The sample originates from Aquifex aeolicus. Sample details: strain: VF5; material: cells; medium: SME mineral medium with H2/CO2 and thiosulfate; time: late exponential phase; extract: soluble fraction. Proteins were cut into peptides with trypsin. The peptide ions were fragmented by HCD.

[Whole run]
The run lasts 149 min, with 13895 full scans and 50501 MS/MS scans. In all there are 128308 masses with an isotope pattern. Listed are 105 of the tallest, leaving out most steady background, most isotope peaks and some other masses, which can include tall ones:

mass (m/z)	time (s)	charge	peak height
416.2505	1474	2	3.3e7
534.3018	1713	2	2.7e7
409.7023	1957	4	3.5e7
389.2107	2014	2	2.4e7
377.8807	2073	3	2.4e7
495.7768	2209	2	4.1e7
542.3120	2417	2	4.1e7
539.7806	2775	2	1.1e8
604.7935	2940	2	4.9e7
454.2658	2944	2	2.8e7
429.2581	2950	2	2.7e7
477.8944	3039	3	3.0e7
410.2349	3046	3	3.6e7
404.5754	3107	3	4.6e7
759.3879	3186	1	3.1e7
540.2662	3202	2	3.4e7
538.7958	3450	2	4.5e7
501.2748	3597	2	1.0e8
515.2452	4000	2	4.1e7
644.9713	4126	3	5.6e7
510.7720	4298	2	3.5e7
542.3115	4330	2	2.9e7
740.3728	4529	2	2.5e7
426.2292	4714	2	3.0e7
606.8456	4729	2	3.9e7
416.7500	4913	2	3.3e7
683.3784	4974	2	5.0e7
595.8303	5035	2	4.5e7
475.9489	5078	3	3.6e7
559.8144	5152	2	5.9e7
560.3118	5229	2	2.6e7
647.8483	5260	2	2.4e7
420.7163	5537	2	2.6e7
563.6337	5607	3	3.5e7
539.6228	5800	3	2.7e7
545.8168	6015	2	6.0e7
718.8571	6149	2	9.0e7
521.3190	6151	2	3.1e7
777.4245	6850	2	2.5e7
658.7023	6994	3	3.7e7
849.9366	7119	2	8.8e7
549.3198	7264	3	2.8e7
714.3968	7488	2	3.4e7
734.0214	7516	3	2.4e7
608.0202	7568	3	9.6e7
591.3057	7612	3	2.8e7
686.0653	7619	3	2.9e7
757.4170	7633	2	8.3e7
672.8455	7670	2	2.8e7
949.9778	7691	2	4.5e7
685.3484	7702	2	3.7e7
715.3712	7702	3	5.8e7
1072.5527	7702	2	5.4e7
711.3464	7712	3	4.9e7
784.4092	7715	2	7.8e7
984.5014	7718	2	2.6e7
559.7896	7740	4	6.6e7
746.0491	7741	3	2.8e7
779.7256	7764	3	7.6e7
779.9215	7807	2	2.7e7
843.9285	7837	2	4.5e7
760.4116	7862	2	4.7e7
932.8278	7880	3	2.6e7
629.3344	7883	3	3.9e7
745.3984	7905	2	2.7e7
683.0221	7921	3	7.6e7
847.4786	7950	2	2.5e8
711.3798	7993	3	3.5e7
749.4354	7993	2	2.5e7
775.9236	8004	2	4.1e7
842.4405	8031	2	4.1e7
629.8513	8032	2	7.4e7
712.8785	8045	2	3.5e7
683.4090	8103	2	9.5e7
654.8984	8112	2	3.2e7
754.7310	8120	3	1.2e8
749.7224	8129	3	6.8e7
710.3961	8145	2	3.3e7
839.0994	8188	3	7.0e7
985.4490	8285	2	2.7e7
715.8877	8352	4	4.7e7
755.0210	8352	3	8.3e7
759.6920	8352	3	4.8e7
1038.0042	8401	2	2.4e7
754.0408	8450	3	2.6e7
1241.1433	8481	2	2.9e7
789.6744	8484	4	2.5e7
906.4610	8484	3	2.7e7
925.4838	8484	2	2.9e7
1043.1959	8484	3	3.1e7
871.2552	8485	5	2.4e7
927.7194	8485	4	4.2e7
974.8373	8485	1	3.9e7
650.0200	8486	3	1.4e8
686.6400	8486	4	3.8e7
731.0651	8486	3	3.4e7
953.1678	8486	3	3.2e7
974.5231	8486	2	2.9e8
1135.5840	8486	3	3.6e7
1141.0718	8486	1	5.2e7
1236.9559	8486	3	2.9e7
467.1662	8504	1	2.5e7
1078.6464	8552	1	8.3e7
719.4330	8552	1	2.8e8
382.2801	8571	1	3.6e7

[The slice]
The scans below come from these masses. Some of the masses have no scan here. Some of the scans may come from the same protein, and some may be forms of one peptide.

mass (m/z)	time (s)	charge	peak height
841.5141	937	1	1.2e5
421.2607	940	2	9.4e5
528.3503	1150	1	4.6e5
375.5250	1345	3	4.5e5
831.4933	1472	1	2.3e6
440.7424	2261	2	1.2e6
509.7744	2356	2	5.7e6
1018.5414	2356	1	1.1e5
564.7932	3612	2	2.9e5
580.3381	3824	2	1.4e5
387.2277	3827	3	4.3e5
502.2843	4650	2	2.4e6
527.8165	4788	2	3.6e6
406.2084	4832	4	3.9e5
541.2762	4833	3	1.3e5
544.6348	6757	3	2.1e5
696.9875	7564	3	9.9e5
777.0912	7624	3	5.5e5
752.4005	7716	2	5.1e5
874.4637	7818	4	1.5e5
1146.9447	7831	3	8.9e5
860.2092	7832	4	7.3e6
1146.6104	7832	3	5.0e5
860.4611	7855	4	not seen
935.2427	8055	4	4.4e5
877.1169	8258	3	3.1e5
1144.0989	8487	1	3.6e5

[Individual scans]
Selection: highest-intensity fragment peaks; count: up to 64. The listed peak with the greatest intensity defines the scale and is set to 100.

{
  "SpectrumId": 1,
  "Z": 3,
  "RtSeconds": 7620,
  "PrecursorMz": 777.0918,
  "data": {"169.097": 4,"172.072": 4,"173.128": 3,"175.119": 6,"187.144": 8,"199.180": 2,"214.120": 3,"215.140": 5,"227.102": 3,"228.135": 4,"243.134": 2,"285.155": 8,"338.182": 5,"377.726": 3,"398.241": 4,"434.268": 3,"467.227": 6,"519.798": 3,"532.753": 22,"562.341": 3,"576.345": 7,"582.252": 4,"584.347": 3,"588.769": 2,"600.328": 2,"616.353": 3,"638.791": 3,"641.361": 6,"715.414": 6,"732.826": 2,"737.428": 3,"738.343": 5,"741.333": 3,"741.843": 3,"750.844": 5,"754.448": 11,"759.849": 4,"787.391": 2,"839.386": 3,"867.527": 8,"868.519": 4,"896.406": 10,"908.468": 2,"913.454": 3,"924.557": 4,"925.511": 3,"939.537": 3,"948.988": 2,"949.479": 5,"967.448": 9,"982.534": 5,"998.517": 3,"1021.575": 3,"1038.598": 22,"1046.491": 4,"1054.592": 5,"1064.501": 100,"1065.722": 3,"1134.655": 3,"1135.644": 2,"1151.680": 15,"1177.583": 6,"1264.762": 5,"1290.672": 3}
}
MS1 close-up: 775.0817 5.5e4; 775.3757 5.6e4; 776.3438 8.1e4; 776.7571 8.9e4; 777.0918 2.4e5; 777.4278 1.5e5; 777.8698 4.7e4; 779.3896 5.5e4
Putative peptide: GLKENVIIGNIIPAGTGVDEYR selected as M+1 (firm)
From: DNA-directed RNA polymerase subunit beta' (rpoC, O67763)
Peak identities: 175.119 (y1); 338.182 (y2); 467.227 (y3); 582.252 (y4); 738.343 (y6); 839.386 (y7); 896.406 (y8); 967.448 (y9); 1064.501 (y10); 532.753 (y10++); 1177.583 (y11); 1290.672 (y12); 641.361 (b6); 754.448 (b7); 377.726 (b7++); 867.527 (b8); 434.268 (b8++); 924.557 (b9); 1038.598 (b10); 519.798 (b10++); 1151.680 (b11); 576.345 (b11++); 1264.762 (b12); 1046.491 (y10-H2O); 737.428 (b7-NH3); 1021.575 (b10-NH3); 1134.655 (b11-NH3); 169.097 (internal-PA); 172.072 (internal-GN); 214.120 (internal-NV); 228.135 (internal-NI); 285.155 (internal-IGN); 398.241 (internal-IIGN)

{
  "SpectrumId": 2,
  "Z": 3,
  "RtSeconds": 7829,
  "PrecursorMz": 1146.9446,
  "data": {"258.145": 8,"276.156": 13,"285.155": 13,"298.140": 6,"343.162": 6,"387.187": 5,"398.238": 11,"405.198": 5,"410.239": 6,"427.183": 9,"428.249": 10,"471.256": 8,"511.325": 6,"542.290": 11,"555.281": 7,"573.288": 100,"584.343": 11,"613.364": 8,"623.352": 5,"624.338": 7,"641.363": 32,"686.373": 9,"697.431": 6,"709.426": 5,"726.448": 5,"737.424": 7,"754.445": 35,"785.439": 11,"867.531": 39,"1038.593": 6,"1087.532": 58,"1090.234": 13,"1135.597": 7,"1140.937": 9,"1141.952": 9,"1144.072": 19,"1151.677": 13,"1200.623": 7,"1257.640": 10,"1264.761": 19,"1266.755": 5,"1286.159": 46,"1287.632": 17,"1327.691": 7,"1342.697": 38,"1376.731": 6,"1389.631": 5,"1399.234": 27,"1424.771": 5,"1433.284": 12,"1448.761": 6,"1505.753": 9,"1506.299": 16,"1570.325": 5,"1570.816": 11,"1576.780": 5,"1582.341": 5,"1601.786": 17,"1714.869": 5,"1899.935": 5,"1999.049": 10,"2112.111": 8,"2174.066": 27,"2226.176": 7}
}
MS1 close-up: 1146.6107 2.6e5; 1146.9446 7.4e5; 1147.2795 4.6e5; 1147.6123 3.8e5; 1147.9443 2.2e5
Putative peptide: GLKENVIIGNIIPAGTGVDEYREVDVIPAEEK selected as M+1 (firm)
From: DNA-directed RNA polymerase subunit beta' (rpoC, O67763)
Peak identities: 276.156 (y2); 405.198 (y3); 573.288 (y5); 686.373 (y6); 785.439 (y7); 1576.780 (y13); 2174.066 (y20); 1087.532 (y20++); 1144.072 (y21++); 1200.623 (y22++); 1257.640 (y23++); 1286.159 (y24++); 1342.697 (y25++); 1399.234 (y26++); 1448.761 (y27++); 1570.325 (y29++); 428.249 (b4); 542.290 (b5); 641.363 (b6); 754.445 (b7); 867.531 (b8); 1038.593 (b10); 1151.677 (b11); 1264.761 (b12); 1376.731 (b26++); 1433.284 (b27++); 258.145 (y2-H2O); 387.187 (y3-H2O); 555.281 (y5-H2O); 410.239 (b4-H2O); 623.352 (b6-H2O); 624.338 (b6-NH3); 737.424 (b7-NH3); 1424.771 (b27-NH3++); 613.364 (a6); 726.448 (a7); 1140.937 (precursor-NH3+++); 285.155 (internal-IGN); 298.140 (internal-PAE); 343.162 (internal-ENV); 398.238 (internal-IIGN); 427.183 (internal-PAEE); 471.256 (internal-KENV); 1570.816 (y29++ 13C)

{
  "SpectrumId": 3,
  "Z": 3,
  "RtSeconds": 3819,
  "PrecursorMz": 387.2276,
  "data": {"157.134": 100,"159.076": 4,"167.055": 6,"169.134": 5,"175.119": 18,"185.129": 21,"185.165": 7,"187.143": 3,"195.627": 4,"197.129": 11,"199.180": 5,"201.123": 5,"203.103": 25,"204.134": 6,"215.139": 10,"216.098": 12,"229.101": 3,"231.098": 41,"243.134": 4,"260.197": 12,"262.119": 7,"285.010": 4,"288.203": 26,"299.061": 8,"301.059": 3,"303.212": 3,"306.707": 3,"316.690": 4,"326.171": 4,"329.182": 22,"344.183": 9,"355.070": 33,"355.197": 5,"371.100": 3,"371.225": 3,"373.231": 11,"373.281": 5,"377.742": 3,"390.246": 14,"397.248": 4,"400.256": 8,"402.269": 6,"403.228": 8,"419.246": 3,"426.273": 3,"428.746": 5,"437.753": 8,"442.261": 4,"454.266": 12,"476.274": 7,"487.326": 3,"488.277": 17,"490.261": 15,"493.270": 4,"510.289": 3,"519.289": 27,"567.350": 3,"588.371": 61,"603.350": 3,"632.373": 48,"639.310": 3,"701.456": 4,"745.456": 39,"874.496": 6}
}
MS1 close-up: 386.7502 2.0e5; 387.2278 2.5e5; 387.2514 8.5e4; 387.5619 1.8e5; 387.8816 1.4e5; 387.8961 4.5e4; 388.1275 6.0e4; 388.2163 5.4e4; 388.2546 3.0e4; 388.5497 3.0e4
Putative peptide: ALTEILESKR (firm)
From: Transcriptional regulator (DegT/DnrJ/Eryc1 family) (degT, O67617)
Peak identities: 175.119 (y1); 303.212 (y2); 390.246 (y3); 195.627 (y3++); 519.289 (y4); 632.373 (y5); 316.690 (y5++); 745.456 (y6); 373.231 (y6++); 874.496 (y7); 437.753 (y7++); 488.277 (y8++); 185.129 (b2); 428.746 (y7-H2O++); 510.289 (b5-H2O); 157.134 (a2); 187.143 (internal-LT-CO); 197.129 (internal-LT-H2O); 203.103 (internal-TE-CO); 215.139 (internal-LT); 231.098 (internal-TE); 243.134 (internal-EI); 326.171 (internal-LTE-H2O); 344.183 (internal-LTE)

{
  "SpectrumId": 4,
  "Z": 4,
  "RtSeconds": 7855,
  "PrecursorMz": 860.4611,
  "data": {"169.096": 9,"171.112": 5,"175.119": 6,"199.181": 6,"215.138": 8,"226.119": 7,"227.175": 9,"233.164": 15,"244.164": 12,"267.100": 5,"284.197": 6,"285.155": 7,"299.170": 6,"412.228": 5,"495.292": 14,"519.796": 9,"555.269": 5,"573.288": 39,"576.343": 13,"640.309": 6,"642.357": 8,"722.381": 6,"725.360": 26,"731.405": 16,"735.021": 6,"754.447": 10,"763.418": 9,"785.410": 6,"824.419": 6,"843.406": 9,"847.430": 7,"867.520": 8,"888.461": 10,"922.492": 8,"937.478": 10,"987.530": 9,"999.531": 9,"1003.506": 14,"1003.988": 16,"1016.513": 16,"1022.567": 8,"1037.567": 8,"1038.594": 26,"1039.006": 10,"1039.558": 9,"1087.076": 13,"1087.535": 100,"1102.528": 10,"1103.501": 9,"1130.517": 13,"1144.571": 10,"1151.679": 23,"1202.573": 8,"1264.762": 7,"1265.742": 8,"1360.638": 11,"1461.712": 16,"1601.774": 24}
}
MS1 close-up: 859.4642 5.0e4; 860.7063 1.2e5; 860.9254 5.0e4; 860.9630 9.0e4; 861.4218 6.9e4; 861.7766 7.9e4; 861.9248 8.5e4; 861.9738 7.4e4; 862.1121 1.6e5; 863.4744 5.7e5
Putative peptide: GLKENVIIGNIIPAGTGVDEYREVDVIPAEEK selected as M+1 (good)
From: DNA-directed RNA polymerase subunit beta' (rpoC, O67763)
Peak identities: 573.288 (y5); 999.531 (y9); 1039.006 (y19++); 1087.535 (y20++); 725.360 (y20+++); 171.112 (b2); 754.447 (b7); 1038.594 (b10); 519.796 (b10++); 1151.679 (b11); 576.343 (b11++); 1264.762 (b12); 987.530 (b20-NH3++); 169.096 (internal-PA); 199.181 (internal-II-CO); 226.119 (internal-PAG); 227.175 (internal-II); 284.197 (internal-IIG); 285.155 (internal-IGN)

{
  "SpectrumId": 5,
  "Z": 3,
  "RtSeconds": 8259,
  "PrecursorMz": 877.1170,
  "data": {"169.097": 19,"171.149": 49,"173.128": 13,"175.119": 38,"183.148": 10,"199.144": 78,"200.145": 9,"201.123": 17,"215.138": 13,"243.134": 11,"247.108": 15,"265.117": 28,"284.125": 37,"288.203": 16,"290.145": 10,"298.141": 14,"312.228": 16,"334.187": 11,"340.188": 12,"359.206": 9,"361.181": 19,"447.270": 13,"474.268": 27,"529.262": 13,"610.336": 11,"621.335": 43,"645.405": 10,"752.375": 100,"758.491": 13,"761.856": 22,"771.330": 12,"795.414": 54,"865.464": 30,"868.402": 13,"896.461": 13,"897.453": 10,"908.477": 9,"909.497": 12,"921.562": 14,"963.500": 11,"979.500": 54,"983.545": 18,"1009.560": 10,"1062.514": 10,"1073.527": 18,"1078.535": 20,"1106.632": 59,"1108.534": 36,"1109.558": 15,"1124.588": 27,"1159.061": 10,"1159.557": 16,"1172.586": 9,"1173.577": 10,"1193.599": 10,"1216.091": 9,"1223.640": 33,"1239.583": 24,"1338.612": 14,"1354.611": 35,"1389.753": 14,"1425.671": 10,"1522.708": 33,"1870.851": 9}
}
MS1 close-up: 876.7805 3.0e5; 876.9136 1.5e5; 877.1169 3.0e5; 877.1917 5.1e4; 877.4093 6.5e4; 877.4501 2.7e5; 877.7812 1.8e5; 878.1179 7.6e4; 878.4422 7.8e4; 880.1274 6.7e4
Putative peptide: VVIPVHLYGQPADMENIMFLADR selected as M+1 (firm)
From: Transcriptional regulator (DegT/DnrJ/Eryc1 family) (degT, O67617)
Peak identities: 175.119 (y1); 290.145 (y2); 361.181 (y3); 474.268 (y4); 621.335 (y5); 752.375 (y6); 865.464 (y7); 979.500 (y8); 1108.534 (y9); 1239.583 (y10); 1354.611 (y11); 1425.671 (y12); 1522.708 (y13); 761.856 (y13++); 1870.851 (y16); 1159.061 (y20++); 199.144 (b2); 312.228 (b3); 645.405 (b6); 758.491 (b7); 921.562 (b8); 1106.632 (b10); 1389.753 (b13); 171.149 (a2); 169.097 (internal-PA); 284.125 (internal-PAD); 334.187 (internal-PVH); 447.270 (internal-IPVH); 610.336 (internal-PVHLY); 1159.557 (y20++ 13C)

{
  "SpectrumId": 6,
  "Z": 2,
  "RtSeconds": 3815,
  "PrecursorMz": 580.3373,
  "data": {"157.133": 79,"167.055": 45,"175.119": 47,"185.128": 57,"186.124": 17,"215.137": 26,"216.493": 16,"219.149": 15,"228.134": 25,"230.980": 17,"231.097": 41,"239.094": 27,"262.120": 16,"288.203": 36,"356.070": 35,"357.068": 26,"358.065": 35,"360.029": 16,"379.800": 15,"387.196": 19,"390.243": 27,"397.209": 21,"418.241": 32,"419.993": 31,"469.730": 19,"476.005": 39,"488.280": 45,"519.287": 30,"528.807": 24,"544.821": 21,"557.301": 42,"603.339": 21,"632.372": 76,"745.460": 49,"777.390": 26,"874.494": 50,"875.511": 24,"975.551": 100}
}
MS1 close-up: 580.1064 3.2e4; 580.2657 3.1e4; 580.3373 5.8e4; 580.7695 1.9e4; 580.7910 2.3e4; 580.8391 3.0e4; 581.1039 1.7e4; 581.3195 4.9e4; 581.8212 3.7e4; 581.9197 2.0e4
Same neutral mass as scan 3, in a different charge state and at about the same time. Shared peaks include that scan's b2, y1, y3, y4, y5, y6, y7 and y8++.
Putative peptide: ALTEILESKR (firm)
From: Transcriptional regulator (DegT/DnrJ/Eryc1 family) (degT, O67617)
Peak identities: 175.119 (y1); 390.243 (y3); 519.287 (y4); 632.372 (y5); 745.460 (y6); 874.494 (y7); 975.551 (y8); 488.280 (y8++); 544.821 (y9++); 185.128 (b2); 397.209 (b4-H2O); 157.133 (a2); 215.137 (internal-LT); 231.097 (internal-TE)

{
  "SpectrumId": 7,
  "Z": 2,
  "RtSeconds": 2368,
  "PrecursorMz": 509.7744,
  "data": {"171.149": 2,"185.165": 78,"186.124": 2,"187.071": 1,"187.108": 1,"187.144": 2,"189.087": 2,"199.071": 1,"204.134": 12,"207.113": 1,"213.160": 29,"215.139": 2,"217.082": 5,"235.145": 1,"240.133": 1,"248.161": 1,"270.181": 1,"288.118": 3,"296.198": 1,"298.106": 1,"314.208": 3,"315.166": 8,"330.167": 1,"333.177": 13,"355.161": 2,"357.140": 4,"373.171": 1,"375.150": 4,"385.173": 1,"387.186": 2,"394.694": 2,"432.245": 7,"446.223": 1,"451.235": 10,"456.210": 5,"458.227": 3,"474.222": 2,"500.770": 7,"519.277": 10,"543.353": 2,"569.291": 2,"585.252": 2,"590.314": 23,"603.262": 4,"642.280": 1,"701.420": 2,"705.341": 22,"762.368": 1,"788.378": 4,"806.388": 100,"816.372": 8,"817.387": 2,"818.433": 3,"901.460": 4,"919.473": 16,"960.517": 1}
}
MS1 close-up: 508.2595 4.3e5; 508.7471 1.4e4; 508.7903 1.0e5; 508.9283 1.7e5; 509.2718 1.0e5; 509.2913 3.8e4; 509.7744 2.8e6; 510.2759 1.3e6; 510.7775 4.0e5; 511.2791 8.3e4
Putative peptide: VLTDASVEGK (firm)
From: DNA-directed RNA polymerase subunit beta' (rpoC, O67763)
Peak identities: 204.134 (y2); 333.177 (y3); 432.245 (y4); 519.277 (y5); 590.314 (y6); 705.341 (y7); 806.388 (y8); 919.473 (y9); 213.160 (b2); 314.208 (b3); 186.124 (y2-H2O); 187.108 (y2-NH3); 315.166 (y3-H2O); 788.378 (y8-H2O); 394.694 (y8-H2O++); 901.460 (y9-H2O); 451.235 (y9-H2O++); 296.198 (b3-H2O); 569.291 (b6-H2O); 185.165 (a2); 500.770 (precursor-H2O++); 187.071 (internal-DA); 187.144 (internal-LT-CO); 189.087 (internal-TD-CO); 199.071 (internal-TD-H2O); 215.139 (internal-LT); 217.082 (internal-TD); 288.118 (internal-TDA); 330.167 (internal-LTD); 373.171 (internal-DASV); 375.150 (internal-TDAS); 387.186 (internal-ASVE)

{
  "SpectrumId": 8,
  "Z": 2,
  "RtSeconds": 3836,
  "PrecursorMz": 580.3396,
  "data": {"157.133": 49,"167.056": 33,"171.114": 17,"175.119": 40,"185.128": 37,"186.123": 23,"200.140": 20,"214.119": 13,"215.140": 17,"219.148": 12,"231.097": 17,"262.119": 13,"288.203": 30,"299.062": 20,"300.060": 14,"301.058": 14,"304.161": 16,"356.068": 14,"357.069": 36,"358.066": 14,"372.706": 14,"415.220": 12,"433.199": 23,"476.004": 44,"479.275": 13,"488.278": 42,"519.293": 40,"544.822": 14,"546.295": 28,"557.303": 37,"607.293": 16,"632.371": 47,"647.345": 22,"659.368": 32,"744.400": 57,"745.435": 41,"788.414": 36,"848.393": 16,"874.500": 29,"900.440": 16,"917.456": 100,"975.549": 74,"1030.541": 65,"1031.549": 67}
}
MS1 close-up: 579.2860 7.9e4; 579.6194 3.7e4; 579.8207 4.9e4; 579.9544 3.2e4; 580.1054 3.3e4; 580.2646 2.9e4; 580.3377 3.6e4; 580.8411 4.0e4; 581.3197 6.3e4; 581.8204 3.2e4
Same neutral mass as scan 3, at another charge and at about the same time. The peaks in common include scan 3's b2, y1, y4, y5, y7 and y8++.
Putative peptide: ALTEILESKR (firm)
From: Transcriptional regulator (DegT/DnrJ/Eryc1 family) (degT, O67617)
Peak identities: 175.119 (y1); 519.293 (y4); 632.371 (y5); 874.500 (y7); 975.549 (y8); 488.278 (y8++); 544.822 (y9++); 185.128 (b2); 415.220 (b4); 479.275 (y8-H2O++); 157.133 (a2)

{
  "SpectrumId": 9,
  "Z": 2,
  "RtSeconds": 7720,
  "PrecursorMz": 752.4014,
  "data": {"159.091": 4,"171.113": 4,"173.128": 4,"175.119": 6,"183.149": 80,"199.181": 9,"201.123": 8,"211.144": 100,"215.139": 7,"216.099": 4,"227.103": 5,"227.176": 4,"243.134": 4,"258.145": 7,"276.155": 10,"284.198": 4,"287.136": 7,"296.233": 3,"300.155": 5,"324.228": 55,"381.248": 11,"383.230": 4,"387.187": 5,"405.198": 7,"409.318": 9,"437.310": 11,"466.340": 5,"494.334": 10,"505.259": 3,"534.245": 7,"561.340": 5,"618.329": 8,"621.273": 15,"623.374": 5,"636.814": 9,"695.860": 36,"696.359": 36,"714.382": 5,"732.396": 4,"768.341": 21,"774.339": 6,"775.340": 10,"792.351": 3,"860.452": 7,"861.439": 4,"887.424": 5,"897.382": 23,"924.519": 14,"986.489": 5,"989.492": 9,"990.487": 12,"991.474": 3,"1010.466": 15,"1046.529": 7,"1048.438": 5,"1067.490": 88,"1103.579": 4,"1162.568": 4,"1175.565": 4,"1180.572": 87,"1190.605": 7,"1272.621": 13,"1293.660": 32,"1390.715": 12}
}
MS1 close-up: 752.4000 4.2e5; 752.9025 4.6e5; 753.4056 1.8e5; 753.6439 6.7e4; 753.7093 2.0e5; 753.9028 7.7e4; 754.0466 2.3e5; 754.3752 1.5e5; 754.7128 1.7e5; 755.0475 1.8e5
Putative peptide: IPIIGLEFSEEEK (firm)
From: Transcriptional regulator (DegT/DnrJ/Eryc1 family) (degT, O67617)
Peak identities: 276.155 (y2); 405.198 (y3); 534.245 (y4); 621.273 (y5); 768.341 (y6); 897.382 (y7); 1010.466 (y8); 1067.490 (y9); 1180.572 (y10); 1293.660 (y11); 1390.715 (y12); 695.860 (y12++); 211.144 (b2); 324.228 (b3); 437.310 (b4); 494.334 (b5); 258.145 (y2-H2O); 387.187 (y3-H2O); 1162.568 (y10-H2O); 183.149 (a2); 296.233 (a3); 409.318 (a4); 466.340 (a5); 171.113 (internal-IG); 199.181 (internal-II-CO); 215.139 (internal-LE-CO); 227.176 (internal-II); 243.134 (internal-LE); 284.198 (internal-IIG); 300.155 (internal-GLE); 381.248 (internal-PIIG); 623.374 (internal-PIIGLE); 696.359 (y12++ 13C)

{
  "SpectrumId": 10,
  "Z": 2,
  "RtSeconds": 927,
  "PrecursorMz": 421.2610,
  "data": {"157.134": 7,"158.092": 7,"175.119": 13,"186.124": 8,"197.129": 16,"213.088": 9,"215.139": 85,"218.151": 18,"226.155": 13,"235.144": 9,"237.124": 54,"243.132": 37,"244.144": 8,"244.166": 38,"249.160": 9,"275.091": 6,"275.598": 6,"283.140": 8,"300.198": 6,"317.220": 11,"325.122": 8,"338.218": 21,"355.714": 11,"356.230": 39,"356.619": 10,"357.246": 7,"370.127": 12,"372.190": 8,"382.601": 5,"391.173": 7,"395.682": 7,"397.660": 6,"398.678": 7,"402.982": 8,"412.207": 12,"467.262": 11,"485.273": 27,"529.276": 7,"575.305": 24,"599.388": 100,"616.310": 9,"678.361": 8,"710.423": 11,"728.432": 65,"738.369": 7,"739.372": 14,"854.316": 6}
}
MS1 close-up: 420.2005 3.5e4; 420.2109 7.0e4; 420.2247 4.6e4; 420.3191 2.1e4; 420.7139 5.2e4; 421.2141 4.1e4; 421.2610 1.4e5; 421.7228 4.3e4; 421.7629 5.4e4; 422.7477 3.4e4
Putative peptide: LEGGKLPK (good)
From: DNA-directed RNA polymerase subunit beta' (rpoC, O67763)
Peak identities: 244.166 (y2); 357.246 (y3); 599.388 (y6); 300.198 (y6++); 728.432 (y7); 243.132 (b2); 485.273 (b5); 226.155 (y2-H2O); 710.423 (y7-H2O); 355.714 (y7-H2O++); 467.262 (b5-H2O); 215.139 (a2); 186.124 (internal-GK); 356.230 (internal-GGKL); 372.190 (internal-EGGK)

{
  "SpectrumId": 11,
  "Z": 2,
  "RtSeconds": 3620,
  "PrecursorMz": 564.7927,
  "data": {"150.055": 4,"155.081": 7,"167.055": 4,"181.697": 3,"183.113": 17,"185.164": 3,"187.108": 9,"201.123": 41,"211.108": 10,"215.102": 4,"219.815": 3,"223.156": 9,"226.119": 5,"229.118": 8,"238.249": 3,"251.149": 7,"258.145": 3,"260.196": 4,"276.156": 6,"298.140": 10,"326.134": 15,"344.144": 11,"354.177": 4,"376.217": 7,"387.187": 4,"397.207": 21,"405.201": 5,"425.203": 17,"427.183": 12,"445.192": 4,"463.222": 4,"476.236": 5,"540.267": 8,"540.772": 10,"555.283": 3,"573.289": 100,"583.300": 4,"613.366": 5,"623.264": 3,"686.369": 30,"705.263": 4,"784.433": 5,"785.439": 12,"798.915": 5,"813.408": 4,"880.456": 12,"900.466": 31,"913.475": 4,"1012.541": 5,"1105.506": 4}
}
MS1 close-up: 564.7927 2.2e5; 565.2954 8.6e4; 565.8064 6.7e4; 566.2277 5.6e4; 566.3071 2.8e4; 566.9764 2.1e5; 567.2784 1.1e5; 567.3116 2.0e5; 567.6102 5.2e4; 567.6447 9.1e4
Putative peptide: EVDVIPAEEK (firm)
From: DNA-directed RNA polymerase subunit beta' (rpoC, O67763)
Peak identities: 276.156 (y2); 405.201 (y3); 476.236 (y4); 573.289 (y5); 686.369 (y6); 785.439 (y7); 900.466 (y8); 229.118 (b2); 344.144 (b3); 258.145 (y2-H2O); 387.187 (y3-H2O); 555.283 (y5-H2O); 211.108 (b2-H2O); 326.134 (b3-H2O); 425.203 (b4-H2O); 201.123 (a2); 187.108 (internal-VD-CO); 215.102 (internal-VD); 298.140 (internal-PAE); 427.183 (internal-PAEE)

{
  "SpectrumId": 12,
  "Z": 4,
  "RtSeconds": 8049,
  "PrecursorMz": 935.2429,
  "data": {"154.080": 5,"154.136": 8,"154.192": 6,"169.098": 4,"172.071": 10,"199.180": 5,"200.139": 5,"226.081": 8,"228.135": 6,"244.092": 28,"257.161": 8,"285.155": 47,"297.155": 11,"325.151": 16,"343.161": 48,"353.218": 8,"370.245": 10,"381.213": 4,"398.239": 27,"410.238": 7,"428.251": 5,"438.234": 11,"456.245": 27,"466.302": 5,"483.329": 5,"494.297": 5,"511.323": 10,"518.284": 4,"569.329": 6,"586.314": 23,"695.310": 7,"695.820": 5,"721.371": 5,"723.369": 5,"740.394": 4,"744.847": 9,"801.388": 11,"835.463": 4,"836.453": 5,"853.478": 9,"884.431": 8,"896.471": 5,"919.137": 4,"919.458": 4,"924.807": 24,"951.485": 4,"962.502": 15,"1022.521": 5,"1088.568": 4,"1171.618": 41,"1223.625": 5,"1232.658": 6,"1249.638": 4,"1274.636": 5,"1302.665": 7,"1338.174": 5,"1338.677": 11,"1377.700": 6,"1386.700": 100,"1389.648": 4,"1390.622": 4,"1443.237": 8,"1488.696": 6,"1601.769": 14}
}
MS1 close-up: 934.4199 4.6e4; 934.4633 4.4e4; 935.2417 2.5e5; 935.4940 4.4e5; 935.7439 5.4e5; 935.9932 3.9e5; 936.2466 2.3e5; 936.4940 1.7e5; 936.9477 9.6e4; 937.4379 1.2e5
Putative peptide: ENVIIGNIIPAGTGVDEYREVDVIPAEEKVLEEK (good)
From: DNA-directed RNA polymerase subunit beta' (rpoC, O67763)
Peak identities: 518.284 (y4); 1171.618 (y10); 586.314 (y10++); 1223.625 (y21++); 1302.665 (y23++); 1338.174 (y24++); 1386.700 (y25++); 924.807 (y25+++); 1443.237 (y26++); 962.502 (y26+++); 244.092 (b2); 343.161 (b3); 456.245 (b4); 569.329 (b5); 740.394 (b7); 853.478 (b8); 1377.700 (y25-H2O++); 226.081 (b2-H2O); 325.151 (b3-H2O); 438.234 (b4-H2O); 723.369 (b7-NH3); 835.463 (b8-H2O); 836.453 (b8-NH3); 428.251 (a4); 169.098 (internal-PA); 172.071 (internal-GN); 200.139 (internal-NI-CO); 228.135 (internal-NI); 285.155 (internal-IGN); 398.239 (internal-IIGN); 1338.677 (y24++ 13C)

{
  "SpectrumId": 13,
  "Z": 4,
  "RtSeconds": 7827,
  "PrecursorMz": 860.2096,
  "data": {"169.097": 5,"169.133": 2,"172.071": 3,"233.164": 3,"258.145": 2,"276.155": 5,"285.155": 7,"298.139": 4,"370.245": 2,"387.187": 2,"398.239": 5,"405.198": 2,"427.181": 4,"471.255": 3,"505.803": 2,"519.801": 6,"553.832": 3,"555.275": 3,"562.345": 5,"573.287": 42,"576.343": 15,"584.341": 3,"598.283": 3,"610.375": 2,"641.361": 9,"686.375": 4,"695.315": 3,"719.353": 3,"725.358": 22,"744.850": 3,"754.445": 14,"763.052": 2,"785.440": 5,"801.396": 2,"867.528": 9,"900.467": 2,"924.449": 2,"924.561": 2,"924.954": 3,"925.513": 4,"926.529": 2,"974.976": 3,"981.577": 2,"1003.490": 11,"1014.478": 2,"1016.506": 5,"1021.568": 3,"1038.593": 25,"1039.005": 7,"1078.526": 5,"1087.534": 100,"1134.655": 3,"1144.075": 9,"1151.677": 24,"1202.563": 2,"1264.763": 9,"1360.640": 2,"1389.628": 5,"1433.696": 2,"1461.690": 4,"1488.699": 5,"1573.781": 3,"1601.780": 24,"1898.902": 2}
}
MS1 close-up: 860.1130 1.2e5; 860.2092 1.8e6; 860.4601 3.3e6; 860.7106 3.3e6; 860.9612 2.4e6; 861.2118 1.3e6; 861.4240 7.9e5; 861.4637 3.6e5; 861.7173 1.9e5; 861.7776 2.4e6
Compared with scan 11, the neutral mass is about 2309.24 Da heavier. The peaks in common include scan 11's y2, y3, y5, y6, y7 and y8.
Putative peptide: GLKENVIIGNIIPAGTGVDEYREVDVIPAEEK (firm)
From: DNA-directed RNA polymerase subunit beta' (rpoC, O67763)
Peak identities: 276.155 (y2); 405.198 (y3); 573.287 (y5); 686.375 (y6); 785.440 (y7); 900.467 (y8); 924.449 (y16++); 974.976 (y17++); 1003.490 (y18++); 1039.005 (y19++); 1087.534 (y20++); 725.358 (y20+++); 1144.075 (y21++); 763.052 (y21+++); 641.361 (b6); 754.445 (b7); 867.528 (b8); 1038.593 (b10); 519.801 (b10++); 1151.677 (b11); 576.343 (b11++); 1264.763 (b12); 258.145 (y2-H2O); 387.187 (y3-H2O); 555.275 (y5-H2O); 1078.526 (y20-H2O++); 1021.568 (b10-NH3); 1134.655 (b11-NH3); 169.097 (internal-PA); 172.071 (internal-GN); 285.155 (internal-IGN); 298.139 (internal-PAE); 398.239 (internal-IIGN); 427.181 (internal-PAEE); 471.255 (internal-KENV); 924.954 (y16++ 13C)

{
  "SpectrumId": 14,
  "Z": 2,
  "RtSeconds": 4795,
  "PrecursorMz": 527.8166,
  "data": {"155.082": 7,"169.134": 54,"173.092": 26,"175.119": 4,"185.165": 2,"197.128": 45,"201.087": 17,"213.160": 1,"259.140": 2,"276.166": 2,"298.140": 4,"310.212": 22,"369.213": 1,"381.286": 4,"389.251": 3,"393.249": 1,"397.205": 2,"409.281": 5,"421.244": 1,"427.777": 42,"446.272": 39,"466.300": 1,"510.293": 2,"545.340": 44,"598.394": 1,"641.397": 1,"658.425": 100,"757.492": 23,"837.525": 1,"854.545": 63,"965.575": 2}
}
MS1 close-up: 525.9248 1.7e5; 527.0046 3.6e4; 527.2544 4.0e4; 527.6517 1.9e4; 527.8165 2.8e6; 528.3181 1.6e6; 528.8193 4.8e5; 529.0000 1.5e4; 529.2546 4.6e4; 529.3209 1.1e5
Putative peptide: AEPVLVGITR (firm)
From: DNA-directed RNA polymerase subunit beta' (rpoC, O67763)
Peak identities: 175.119 (y1); 276.166 (y2); 389.251 (y3); 446.272 (y4); 545.340 (y5); 658.425 (y6); 757.492 (y7); 854.545 (y8); 427.777 (y8++); 201.087 (b2); 298.140 (b3); 397.205 (b4); 510.293 (b5); 259.140 (y2-NH3); 641.397 (y6-NH3); 837.525 (y8-NH3); 965.575 (y9-H2O); 173.092 (a2); 369.213 (a4); 169.134 (internal-PV-CO); 185.165 (internal-VL-CO); 197.128 (internal-PV); 213.160 (internal-VL); 310.212 (internal-PVL); 409.281 (internal-PVLV); 466.300 (internal-PVLVG)

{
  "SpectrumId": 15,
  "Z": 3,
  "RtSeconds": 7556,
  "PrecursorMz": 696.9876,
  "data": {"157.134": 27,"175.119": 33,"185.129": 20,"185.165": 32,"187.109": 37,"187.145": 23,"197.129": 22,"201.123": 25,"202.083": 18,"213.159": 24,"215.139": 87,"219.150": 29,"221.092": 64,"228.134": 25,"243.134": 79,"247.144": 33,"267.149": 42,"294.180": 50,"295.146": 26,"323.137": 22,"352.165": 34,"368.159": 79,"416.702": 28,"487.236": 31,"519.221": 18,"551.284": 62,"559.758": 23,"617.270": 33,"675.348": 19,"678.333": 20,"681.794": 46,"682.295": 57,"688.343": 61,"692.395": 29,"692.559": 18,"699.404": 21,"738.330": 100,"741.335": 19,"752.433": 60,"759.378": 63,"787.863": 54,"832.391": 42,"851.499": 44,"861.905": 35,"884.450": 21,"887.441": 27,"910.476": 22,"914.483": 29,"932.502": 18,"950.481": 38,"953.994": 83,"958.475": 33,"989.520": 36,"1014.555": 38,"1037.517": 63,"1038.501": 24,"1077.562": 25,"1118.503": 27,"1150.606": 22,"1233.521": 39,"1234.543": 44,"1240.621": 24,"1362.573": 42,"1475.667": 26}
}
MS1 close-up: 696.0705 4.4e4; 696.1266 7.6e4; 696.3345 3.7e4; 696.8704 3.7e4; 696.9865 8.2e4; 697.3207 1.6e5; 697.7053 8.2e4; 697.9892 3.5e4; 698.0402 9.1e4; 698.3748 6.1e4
Putative peptide: YGFFVLEDC(+57.02)AQAHGAEFK (firm)
From: Transcriptional regulator (DegT/DnrJ/Eryc1 family) (degT, O67617)
Peak identities: 294.180 (y2); 551.284 (y5); 688.343 (y6); 759.378 (y7); 887.441 (y8); 958.475 (y9); 1118.503 (y10); 559.758 (y10++); 1233.521 (y11); 617.270 (y11++); 1362.573 (y12); 681.794 (y12++); 1475.667 (y13); 738.330 (y13++); 787.863 (y14++); 221.092 (b2); 368.159 (b3); 352.165 (internal-GFF); 682.295 (y12++ 13C)
Apparently also in the isolation window: ELLSEEGVEFLK [z=2] - 243.134 (b2); 692.395 (y6); 950.481 (y8); 1037.517 (y9); 1150.606 (y10)

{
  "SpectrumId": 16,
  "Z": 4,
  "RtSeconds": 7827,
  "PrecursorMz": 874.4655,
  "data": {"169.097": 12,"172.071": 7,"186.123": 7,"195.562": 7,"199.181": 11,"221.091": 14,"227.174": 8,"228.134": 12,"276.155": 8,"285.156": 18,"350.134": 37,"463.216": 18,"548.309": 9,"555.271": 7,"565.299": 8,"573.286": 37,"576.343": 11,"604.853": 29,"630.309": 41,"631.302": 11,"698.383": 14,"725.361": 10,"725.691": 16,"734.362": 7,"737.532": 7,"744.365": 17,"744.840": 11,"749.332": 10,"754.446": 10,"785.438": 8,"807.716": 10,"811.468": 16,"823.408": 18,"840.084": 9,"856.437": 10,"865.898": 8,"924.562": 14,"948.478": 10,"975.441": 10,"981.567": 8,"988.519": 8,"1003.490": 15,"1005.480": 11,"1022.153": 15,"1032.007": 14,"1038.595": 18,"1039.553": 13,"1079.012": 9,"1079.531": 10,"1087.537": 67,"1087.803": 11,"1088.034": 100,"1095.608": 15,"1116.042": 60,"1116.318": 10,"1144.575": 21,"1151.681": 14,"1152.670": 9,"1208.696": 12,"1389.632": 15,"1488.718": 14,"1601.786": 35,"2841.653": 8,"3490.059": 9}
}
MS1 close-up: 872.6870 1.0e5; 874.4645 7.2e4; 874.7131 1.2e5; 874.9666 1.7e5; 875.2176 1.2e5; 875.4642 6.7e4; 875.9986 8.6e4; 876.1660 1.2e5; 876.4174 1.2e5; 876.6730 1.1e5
Putative peptide: (+57.02)-GLKENVIIGNIIPAGTGVDEYREVDVIPAEEK (speculative)
From: DNA-directed RNA polymerase subunit beta' (rpoC, O67763), if the peptide is right
Peak identities: 276.155 (y2); 573.286 (y5); 785.438 (y7); 1003.490 (y18++); 1087.537 (y20++); 725.361 (y20+++); 228.134 (b2); 698.383 (b6); 811.468 (b7); 924.562 (b8); 981.567 (b9); 1095.608 (b10); 548.309 (b10++); 1208.696 (b11); 604.853 (b11++); 555.271 (y5-H2O); 1079.012 (y20-NH3++); 285.156 (internal-IGN); 725.691 (y20+++ 13C); 1088.034 (y20++ 13C)

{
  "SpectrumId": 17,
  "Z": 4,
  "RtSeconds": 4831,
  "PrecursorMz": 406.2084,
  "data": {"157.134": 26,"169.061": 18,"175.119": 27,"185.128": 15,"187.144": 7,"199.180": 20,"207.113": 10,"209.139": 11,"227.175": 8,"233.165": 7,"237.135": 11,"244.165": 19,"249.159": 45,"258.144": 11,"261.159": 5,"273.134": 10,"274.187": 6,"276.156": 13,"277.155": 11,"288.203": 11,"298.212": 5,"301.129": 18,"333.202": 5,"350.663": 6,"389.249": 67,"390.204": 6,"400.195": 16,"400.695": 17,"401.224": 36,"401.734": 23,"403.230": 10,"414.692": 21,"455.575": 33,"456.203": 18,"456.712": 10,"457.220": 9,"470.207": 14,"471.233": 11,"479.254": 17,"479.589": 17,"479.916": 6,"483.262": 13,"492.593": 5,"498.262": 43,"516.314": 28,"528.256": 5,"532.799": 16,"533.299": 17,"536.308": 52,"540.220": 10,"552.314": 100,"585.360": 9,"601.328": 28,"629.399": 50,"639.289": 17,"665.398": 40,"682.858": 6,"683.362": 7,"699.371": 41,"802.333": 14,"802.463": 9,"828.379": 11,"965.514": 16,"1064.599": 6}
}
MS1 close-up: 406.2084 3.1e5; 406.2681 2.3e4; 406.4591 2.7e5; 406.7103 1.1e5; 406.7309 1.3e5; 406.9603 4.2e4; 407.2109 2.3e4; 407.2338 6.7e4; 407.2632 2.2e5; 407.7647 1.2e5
Putative peptide: EGAYHVYHLYTLR (firm)
From: Transcriptional regulator (DegT/DnrJ/Eryc1 family) (degT, O67617)
Peak identities: 175.119 (y1); 288.203 (y2); 389.249 (y3); 552.314 (y4); 665.398 (y5); 333.202 (y5++); 802.463 (y6); 401.734 (y6++); 965.514 (y7); 483.262 (y7++); 1064.599 (y8); 532.799 (y8++); 601.328 (y9++); 401.224 (y9+++); 682.858 (y10++); 455.575 (y10+++); 479.254 (y11+++); 498.262 (y12+++); 169.061 (b2-H2O); 540.220 (b5-H2O); 639.289 (b6-H2O); 470.207 (b8-H2O++); 209.139 (internal-HV-CO); 237.135 (internal-HV); 249.159 (internal-LY-CO); 273.134 (internal-YH-CO); 277.155 (internal-LY); 301.129 (internal-YH); 400.195 (internal-YHV); 471.233 (internal-AYHV); 479.589 (y11+++ 13C); 533.299 (y8++ 13C); 683.362 (y10++ 13C)

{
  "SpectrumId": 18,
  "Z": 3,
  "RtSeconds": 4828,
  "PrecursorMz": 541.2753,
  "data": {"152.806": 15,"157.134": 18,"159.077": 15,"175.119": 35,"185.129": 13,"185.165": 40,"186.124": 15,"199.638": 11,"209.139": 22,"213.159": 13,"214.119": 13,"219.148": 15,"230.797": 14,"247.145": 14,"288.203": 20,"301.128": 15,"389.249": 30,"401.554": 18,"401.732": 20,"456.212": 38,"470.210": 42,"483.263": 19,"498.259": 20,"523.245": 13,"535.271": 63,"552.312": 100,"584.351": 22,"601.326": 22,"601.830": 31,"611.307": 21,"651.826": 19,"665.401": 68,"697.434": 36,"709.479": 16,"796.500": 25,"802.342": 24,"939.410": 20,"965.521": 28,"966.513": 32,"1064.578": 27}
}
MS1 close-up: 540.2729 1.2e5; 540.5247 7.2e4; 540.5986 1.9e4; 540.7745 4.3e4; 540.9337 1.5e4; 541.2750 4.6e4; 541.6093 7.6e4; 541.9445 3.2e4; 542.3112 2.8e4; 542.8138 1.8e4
Same neutral mass as scan 17, in a different charge state and at about the same time. Recurring here: that scan's y4, y5, y6++, y7, y7++, y8, y9++ and y12+++.
Putative peptide: EGAYHVYHLYTLR (firm)
From: Transcriptional regulator (DegT/DnrJ/Eryc1 family) (degT, O67617)
Peak identities: 175.119 (y1); 288.203 (y2); 389.249 (y3); 552.312 (y4); 665.401 (y5); 401.732 (y6++); 965.521 (y7); 483.263 (y7++); 1064.578 (y8); 601.326 (y9++); 498.259 (y12+++); 186.124 (y3-H2O++); 802.342 (b7-H2O); 939.410 (b8-H2O); 470.210 (b8-H2O++); 159.077 (a2); 535.271 (precursor-H2O+++); 301.128 (internal-YH); 601.830 (y9++ 13C)

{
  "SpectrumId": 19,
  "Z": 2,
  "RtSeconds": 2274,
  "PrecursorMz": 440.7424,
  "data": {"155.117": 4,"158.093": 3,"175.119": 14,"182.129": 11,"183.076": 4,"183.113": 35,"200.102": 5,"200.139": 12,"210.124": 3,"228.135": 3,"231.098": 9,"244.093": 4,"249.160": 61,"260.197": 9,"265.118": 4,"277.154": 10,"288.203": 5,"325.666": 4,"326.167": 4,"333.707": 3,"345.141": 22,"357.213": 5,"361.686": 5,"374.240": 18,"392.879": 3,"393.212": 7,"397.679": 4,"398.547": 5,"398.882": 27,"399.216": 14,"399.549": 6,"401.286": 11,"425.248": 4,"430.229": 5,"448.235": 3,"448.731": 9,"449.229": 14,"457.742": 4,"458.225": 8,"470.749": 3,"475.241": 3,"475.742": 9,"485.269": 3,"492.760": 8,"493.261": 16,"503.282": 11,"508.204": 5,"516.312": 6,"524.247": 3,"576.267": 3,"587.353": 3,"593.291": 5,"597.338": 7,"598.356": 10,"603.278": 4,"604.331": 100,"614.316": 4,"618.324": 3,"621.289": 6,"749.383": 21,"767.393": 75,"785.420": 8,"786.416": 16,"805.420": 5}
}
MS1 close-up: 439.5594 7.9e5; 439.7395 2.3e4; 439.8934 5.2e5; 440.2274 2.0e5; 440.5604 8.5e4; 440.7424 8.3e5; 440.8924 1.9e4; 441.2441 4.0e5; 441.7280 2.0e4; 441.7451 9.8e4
Putative peptide: IYTENLK (firm)
From: Transcriptional regulator (DegT/DnrJ/Eryc1 family) (degT, O67617)
Peak identities: 260.197 (y2); 374.240 (y3); 503.282 (y4); 604.331 (y5); 767.393 (y6); 277.154 (b2); 621.289 (b5); 357.213 (y3-NH3); 485.269 (y4-H2O); 749.383 (y6-H2O); 603.278 (b5-H2O); 249.160 (a2); 593.291 (a5); 200.139 (internal-NL-CO); 228.135 (internal-NL); 231.098 (internal-TE); 244.093 (internal-EN); 265.118 (internal-YT); 345.141 (internal-TEN); 458.225 (internal-TENL); 508.204 (internal-YTEN)

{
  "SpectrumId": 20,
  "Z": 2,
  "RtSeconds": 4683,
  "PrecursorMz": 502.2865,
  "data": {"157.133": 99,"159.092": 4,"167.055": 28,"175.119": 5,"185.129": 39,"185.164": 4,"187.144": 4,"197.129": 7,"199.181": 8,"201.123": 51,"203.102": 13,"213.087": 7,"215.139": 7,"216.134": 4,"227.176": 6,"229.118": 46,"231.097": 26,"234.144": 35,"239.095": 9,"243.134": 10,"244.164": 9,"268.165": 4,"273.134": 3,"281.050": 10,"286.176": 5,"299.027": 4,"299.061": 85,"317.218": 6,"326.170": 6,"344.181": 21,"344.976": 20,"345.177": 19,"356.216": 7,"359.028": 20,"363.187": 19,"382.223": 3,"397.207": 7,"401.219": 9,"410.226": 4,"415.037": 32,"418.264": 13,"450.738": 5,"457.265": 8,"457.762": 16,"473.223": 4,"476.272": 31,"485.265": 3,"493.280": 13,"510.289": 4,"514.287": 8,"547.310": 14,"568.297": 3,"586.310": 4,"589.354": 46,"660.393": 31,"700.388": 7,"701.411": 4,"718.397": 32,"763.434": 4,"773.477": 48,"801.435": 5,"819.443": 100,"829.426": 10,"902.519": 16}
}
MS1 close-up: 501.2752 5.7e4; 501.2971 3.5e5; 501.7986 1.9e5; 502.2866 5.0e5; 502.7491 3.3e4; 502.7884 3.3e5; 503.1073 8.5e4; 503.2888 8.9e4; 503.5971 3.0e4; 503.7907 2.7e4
Against scan 6, this peptide measures about 156.10 Da lighter. The peaks in common include scan 6's b2. Shifted by that mass: scan 6's y3 to 234.144 (y2 here), y4 to 363.187 (y3 here), y5 to 476.272 (y4 here), y6 to 589.354 (y5 here), y7 to 718.397 (y6 here).
Putative peptide: ALTEILESK (firm)
From: Transcriptional regulator (DegT/DnrJ/Eryc1 family) (degT, O67617)
Peak identities: 234.144 (y2); 363.187 (y3); 476.272 (y4); 589.354 (y5); 718.397 (y6); 819.443 (y7); 410.226 (y7++); 185.129 (b2); 286.176 (b3); 216.134 (y2-H2O); 345.177 (y3-H2O); 700.388 (y6-H2O); 801.435 (y7-H2O); 401.219 (y7-H2O++); 457.762 (y8-H2O++); 268.165 (b3-H2O); 397.207 (b4-H2O); 510.289 (b5-H2O); 157.133 (a2); 493.280 (precursor-H2O++); 187.144 (internal-LT-CO); 197.129 (internal-LT-H2O); 199.181 (internal-IL-CO); 203.102 (internal-TE-CO); 213.087 (internal-TE-H2O); 215.139 (internal-LT); 227.176 (internal-IL); 231.097 (internal-TE); 243.134 (internal-EI); 326.170 (internal-LTE-H2O); 344.181 (internal-LTE); 356.216 (internal-EIL); 457.265 (internal-LTEI)

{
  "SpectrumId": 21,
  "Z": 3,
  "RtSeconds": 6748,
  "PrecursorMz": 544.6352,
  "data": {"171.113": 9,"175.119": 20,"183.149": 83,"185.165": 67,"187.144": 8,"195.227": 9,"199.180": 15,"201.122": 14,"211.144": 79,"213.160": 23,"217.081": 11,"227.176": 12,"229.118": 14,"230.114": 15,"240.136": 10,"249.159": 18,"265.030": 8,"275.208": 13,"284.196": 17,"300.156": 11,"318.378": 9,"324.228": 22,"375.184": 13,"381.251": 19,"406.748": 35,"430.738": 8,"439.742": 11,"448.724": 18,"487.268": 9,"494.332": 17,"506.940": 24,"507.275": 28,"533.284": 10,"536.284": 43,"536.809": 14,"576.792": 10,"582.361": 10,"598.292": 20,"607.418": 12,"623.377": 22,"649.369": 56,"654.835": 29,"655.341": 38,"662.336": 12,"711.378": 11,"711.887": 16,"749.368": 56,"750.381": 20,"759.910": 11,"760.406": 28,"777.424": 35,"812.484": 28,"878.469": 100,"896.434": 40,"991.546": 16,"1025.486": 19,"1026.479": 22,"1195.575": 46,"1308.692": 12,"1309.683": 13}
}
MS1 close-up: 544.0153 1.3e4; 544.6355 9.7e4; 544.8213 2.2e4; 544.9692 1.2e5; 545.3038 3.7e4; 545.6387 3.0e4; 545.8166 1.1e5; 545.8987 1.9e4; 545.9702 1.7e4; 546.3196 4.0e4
Against scan 9, the neutral mass is about 128.10 Da heavier. The peaks in common include scan 9's b2, b3 and b5. Moved by the same mass: scan 9's y3 to 533.284 (y4 here), y4 to 662.336 (y5 here), y5 to 749.368 (y6 here), y6 to 896.434 (y7 here), y7 to 1025.486 (y8 here).
Putative peptide: IPIIGLEFSEEEKK (firm)
From: Transcriptional regulator (DegT/DnrJ/Eryc1 family) (degT, O67617)
Peak identities: 275.208 (y2); 533.284 (y4); 662.336 (y5); 749.368 (y6); 375.184 (y6++); 896.434 (y7); 448.724 (y7++); 1025.486 (y8); 1195.575 (y10); 598.292 (y10++); 1308.692 (y11); 654.835 (y11++); 711.378 (y12++); 759.910 (y13++); 506.940 (y13+++); 211.144 (b2); 324.228 (b3); 494.332 (b5); 607.418 (b6); 183.149 (a2); 284.196 (internal-IIG); 300.156 (internal-GLE); 381.251 (internal-PIIG); 623.377 (internal-PIIGLE); 507.275 (y13+++ 13C); 655.341 (y11++ 13C)

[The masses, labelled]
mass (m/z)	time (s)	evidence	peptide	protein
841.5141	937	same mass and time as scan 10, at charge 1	LEGGKLPK	rpoC
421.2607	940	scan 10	LEGGKLPK	rpoC
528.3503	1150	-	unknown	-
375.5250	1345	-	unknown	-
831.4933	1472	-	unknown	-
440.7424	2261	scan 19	IYTENLK	degT
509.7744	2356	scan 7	VLTDASVEGK	rpoC
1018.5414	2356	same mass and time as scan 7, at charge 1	VLTDASVEGK	rpoC
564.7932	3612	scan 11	EVDVIPAEEK	rpoC
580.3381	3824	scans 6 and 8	ALTEILESKR	degT
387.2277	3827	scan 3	ALTEILESKR	degT
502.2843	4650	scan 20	ALTEILESK	degT
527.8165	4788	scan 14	AEPVLVGITR	rpoC
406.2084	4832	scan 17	EGAYHVYHLYTLR	degT
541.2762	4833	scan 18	EGAYHVYHLYTLR	degT
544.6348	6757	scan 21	IPIIGLEFSEEEKK	degT
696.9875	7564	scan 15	YGFFVLEDC(+57.02)AQAHGAEFK	degT
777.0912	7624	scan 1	GLKENVIIGNIIPAGTGVDEYR selected as M+1	rpoC
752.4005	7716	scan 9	IPIIGLEFSEEEK	degT
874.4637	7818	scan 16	(+57.02)-GLKENVIIGNIIPAGTGVDEYREVDVIPAEEK (only a guess)	rpoC, if the peptide is right
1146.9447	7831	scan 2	GLKENVIIGNIIPAGTGVDEYREVDVIPAEEK selected as M+1	rpoC
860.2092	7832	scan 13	GLKENVIIGNIIPAGTGVDEYREVDVIPAEEK	rpoC
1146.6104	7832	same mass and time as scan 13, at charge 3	GLKENVIIGNIIPAGTGVDEYREVDVIPAEEK	rpoC
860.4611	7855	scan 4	GLKENVIIGNIIPAGTGVDEYREVDVIPAEEK selected as M+1	rpoC
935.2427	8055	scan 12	ENVIIGNIIPAGTGVDEYREVDVIPAEEKVLEEK	rpoC
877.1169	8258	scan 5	VVIPVHLYGQPADMENIMFLADR selected as M+1	degT
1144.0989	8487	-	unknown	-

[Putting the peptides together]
- Scans 1, 2, 4, 7, 10, 11, 12, 13 and 14: 7 peptides of DNA-directed RNA polymerase subunit beta' (rpoC, O67763). These scans cover residues 1479-1496, 1516-1525 and 1531-1567 of its 1574 residues. Scan 16 may belong here too.
- Scans 3, 5, 6, 8, 9, 15, 17, 18, 19, 20 and 21: 8 peptides of Transcriptional regulator (DegT/DnrJ/Eryc1 family) (degT, O67617). These scans cover residues 3-26, 122-162, 246-252 and 262-274 of its 346 residues.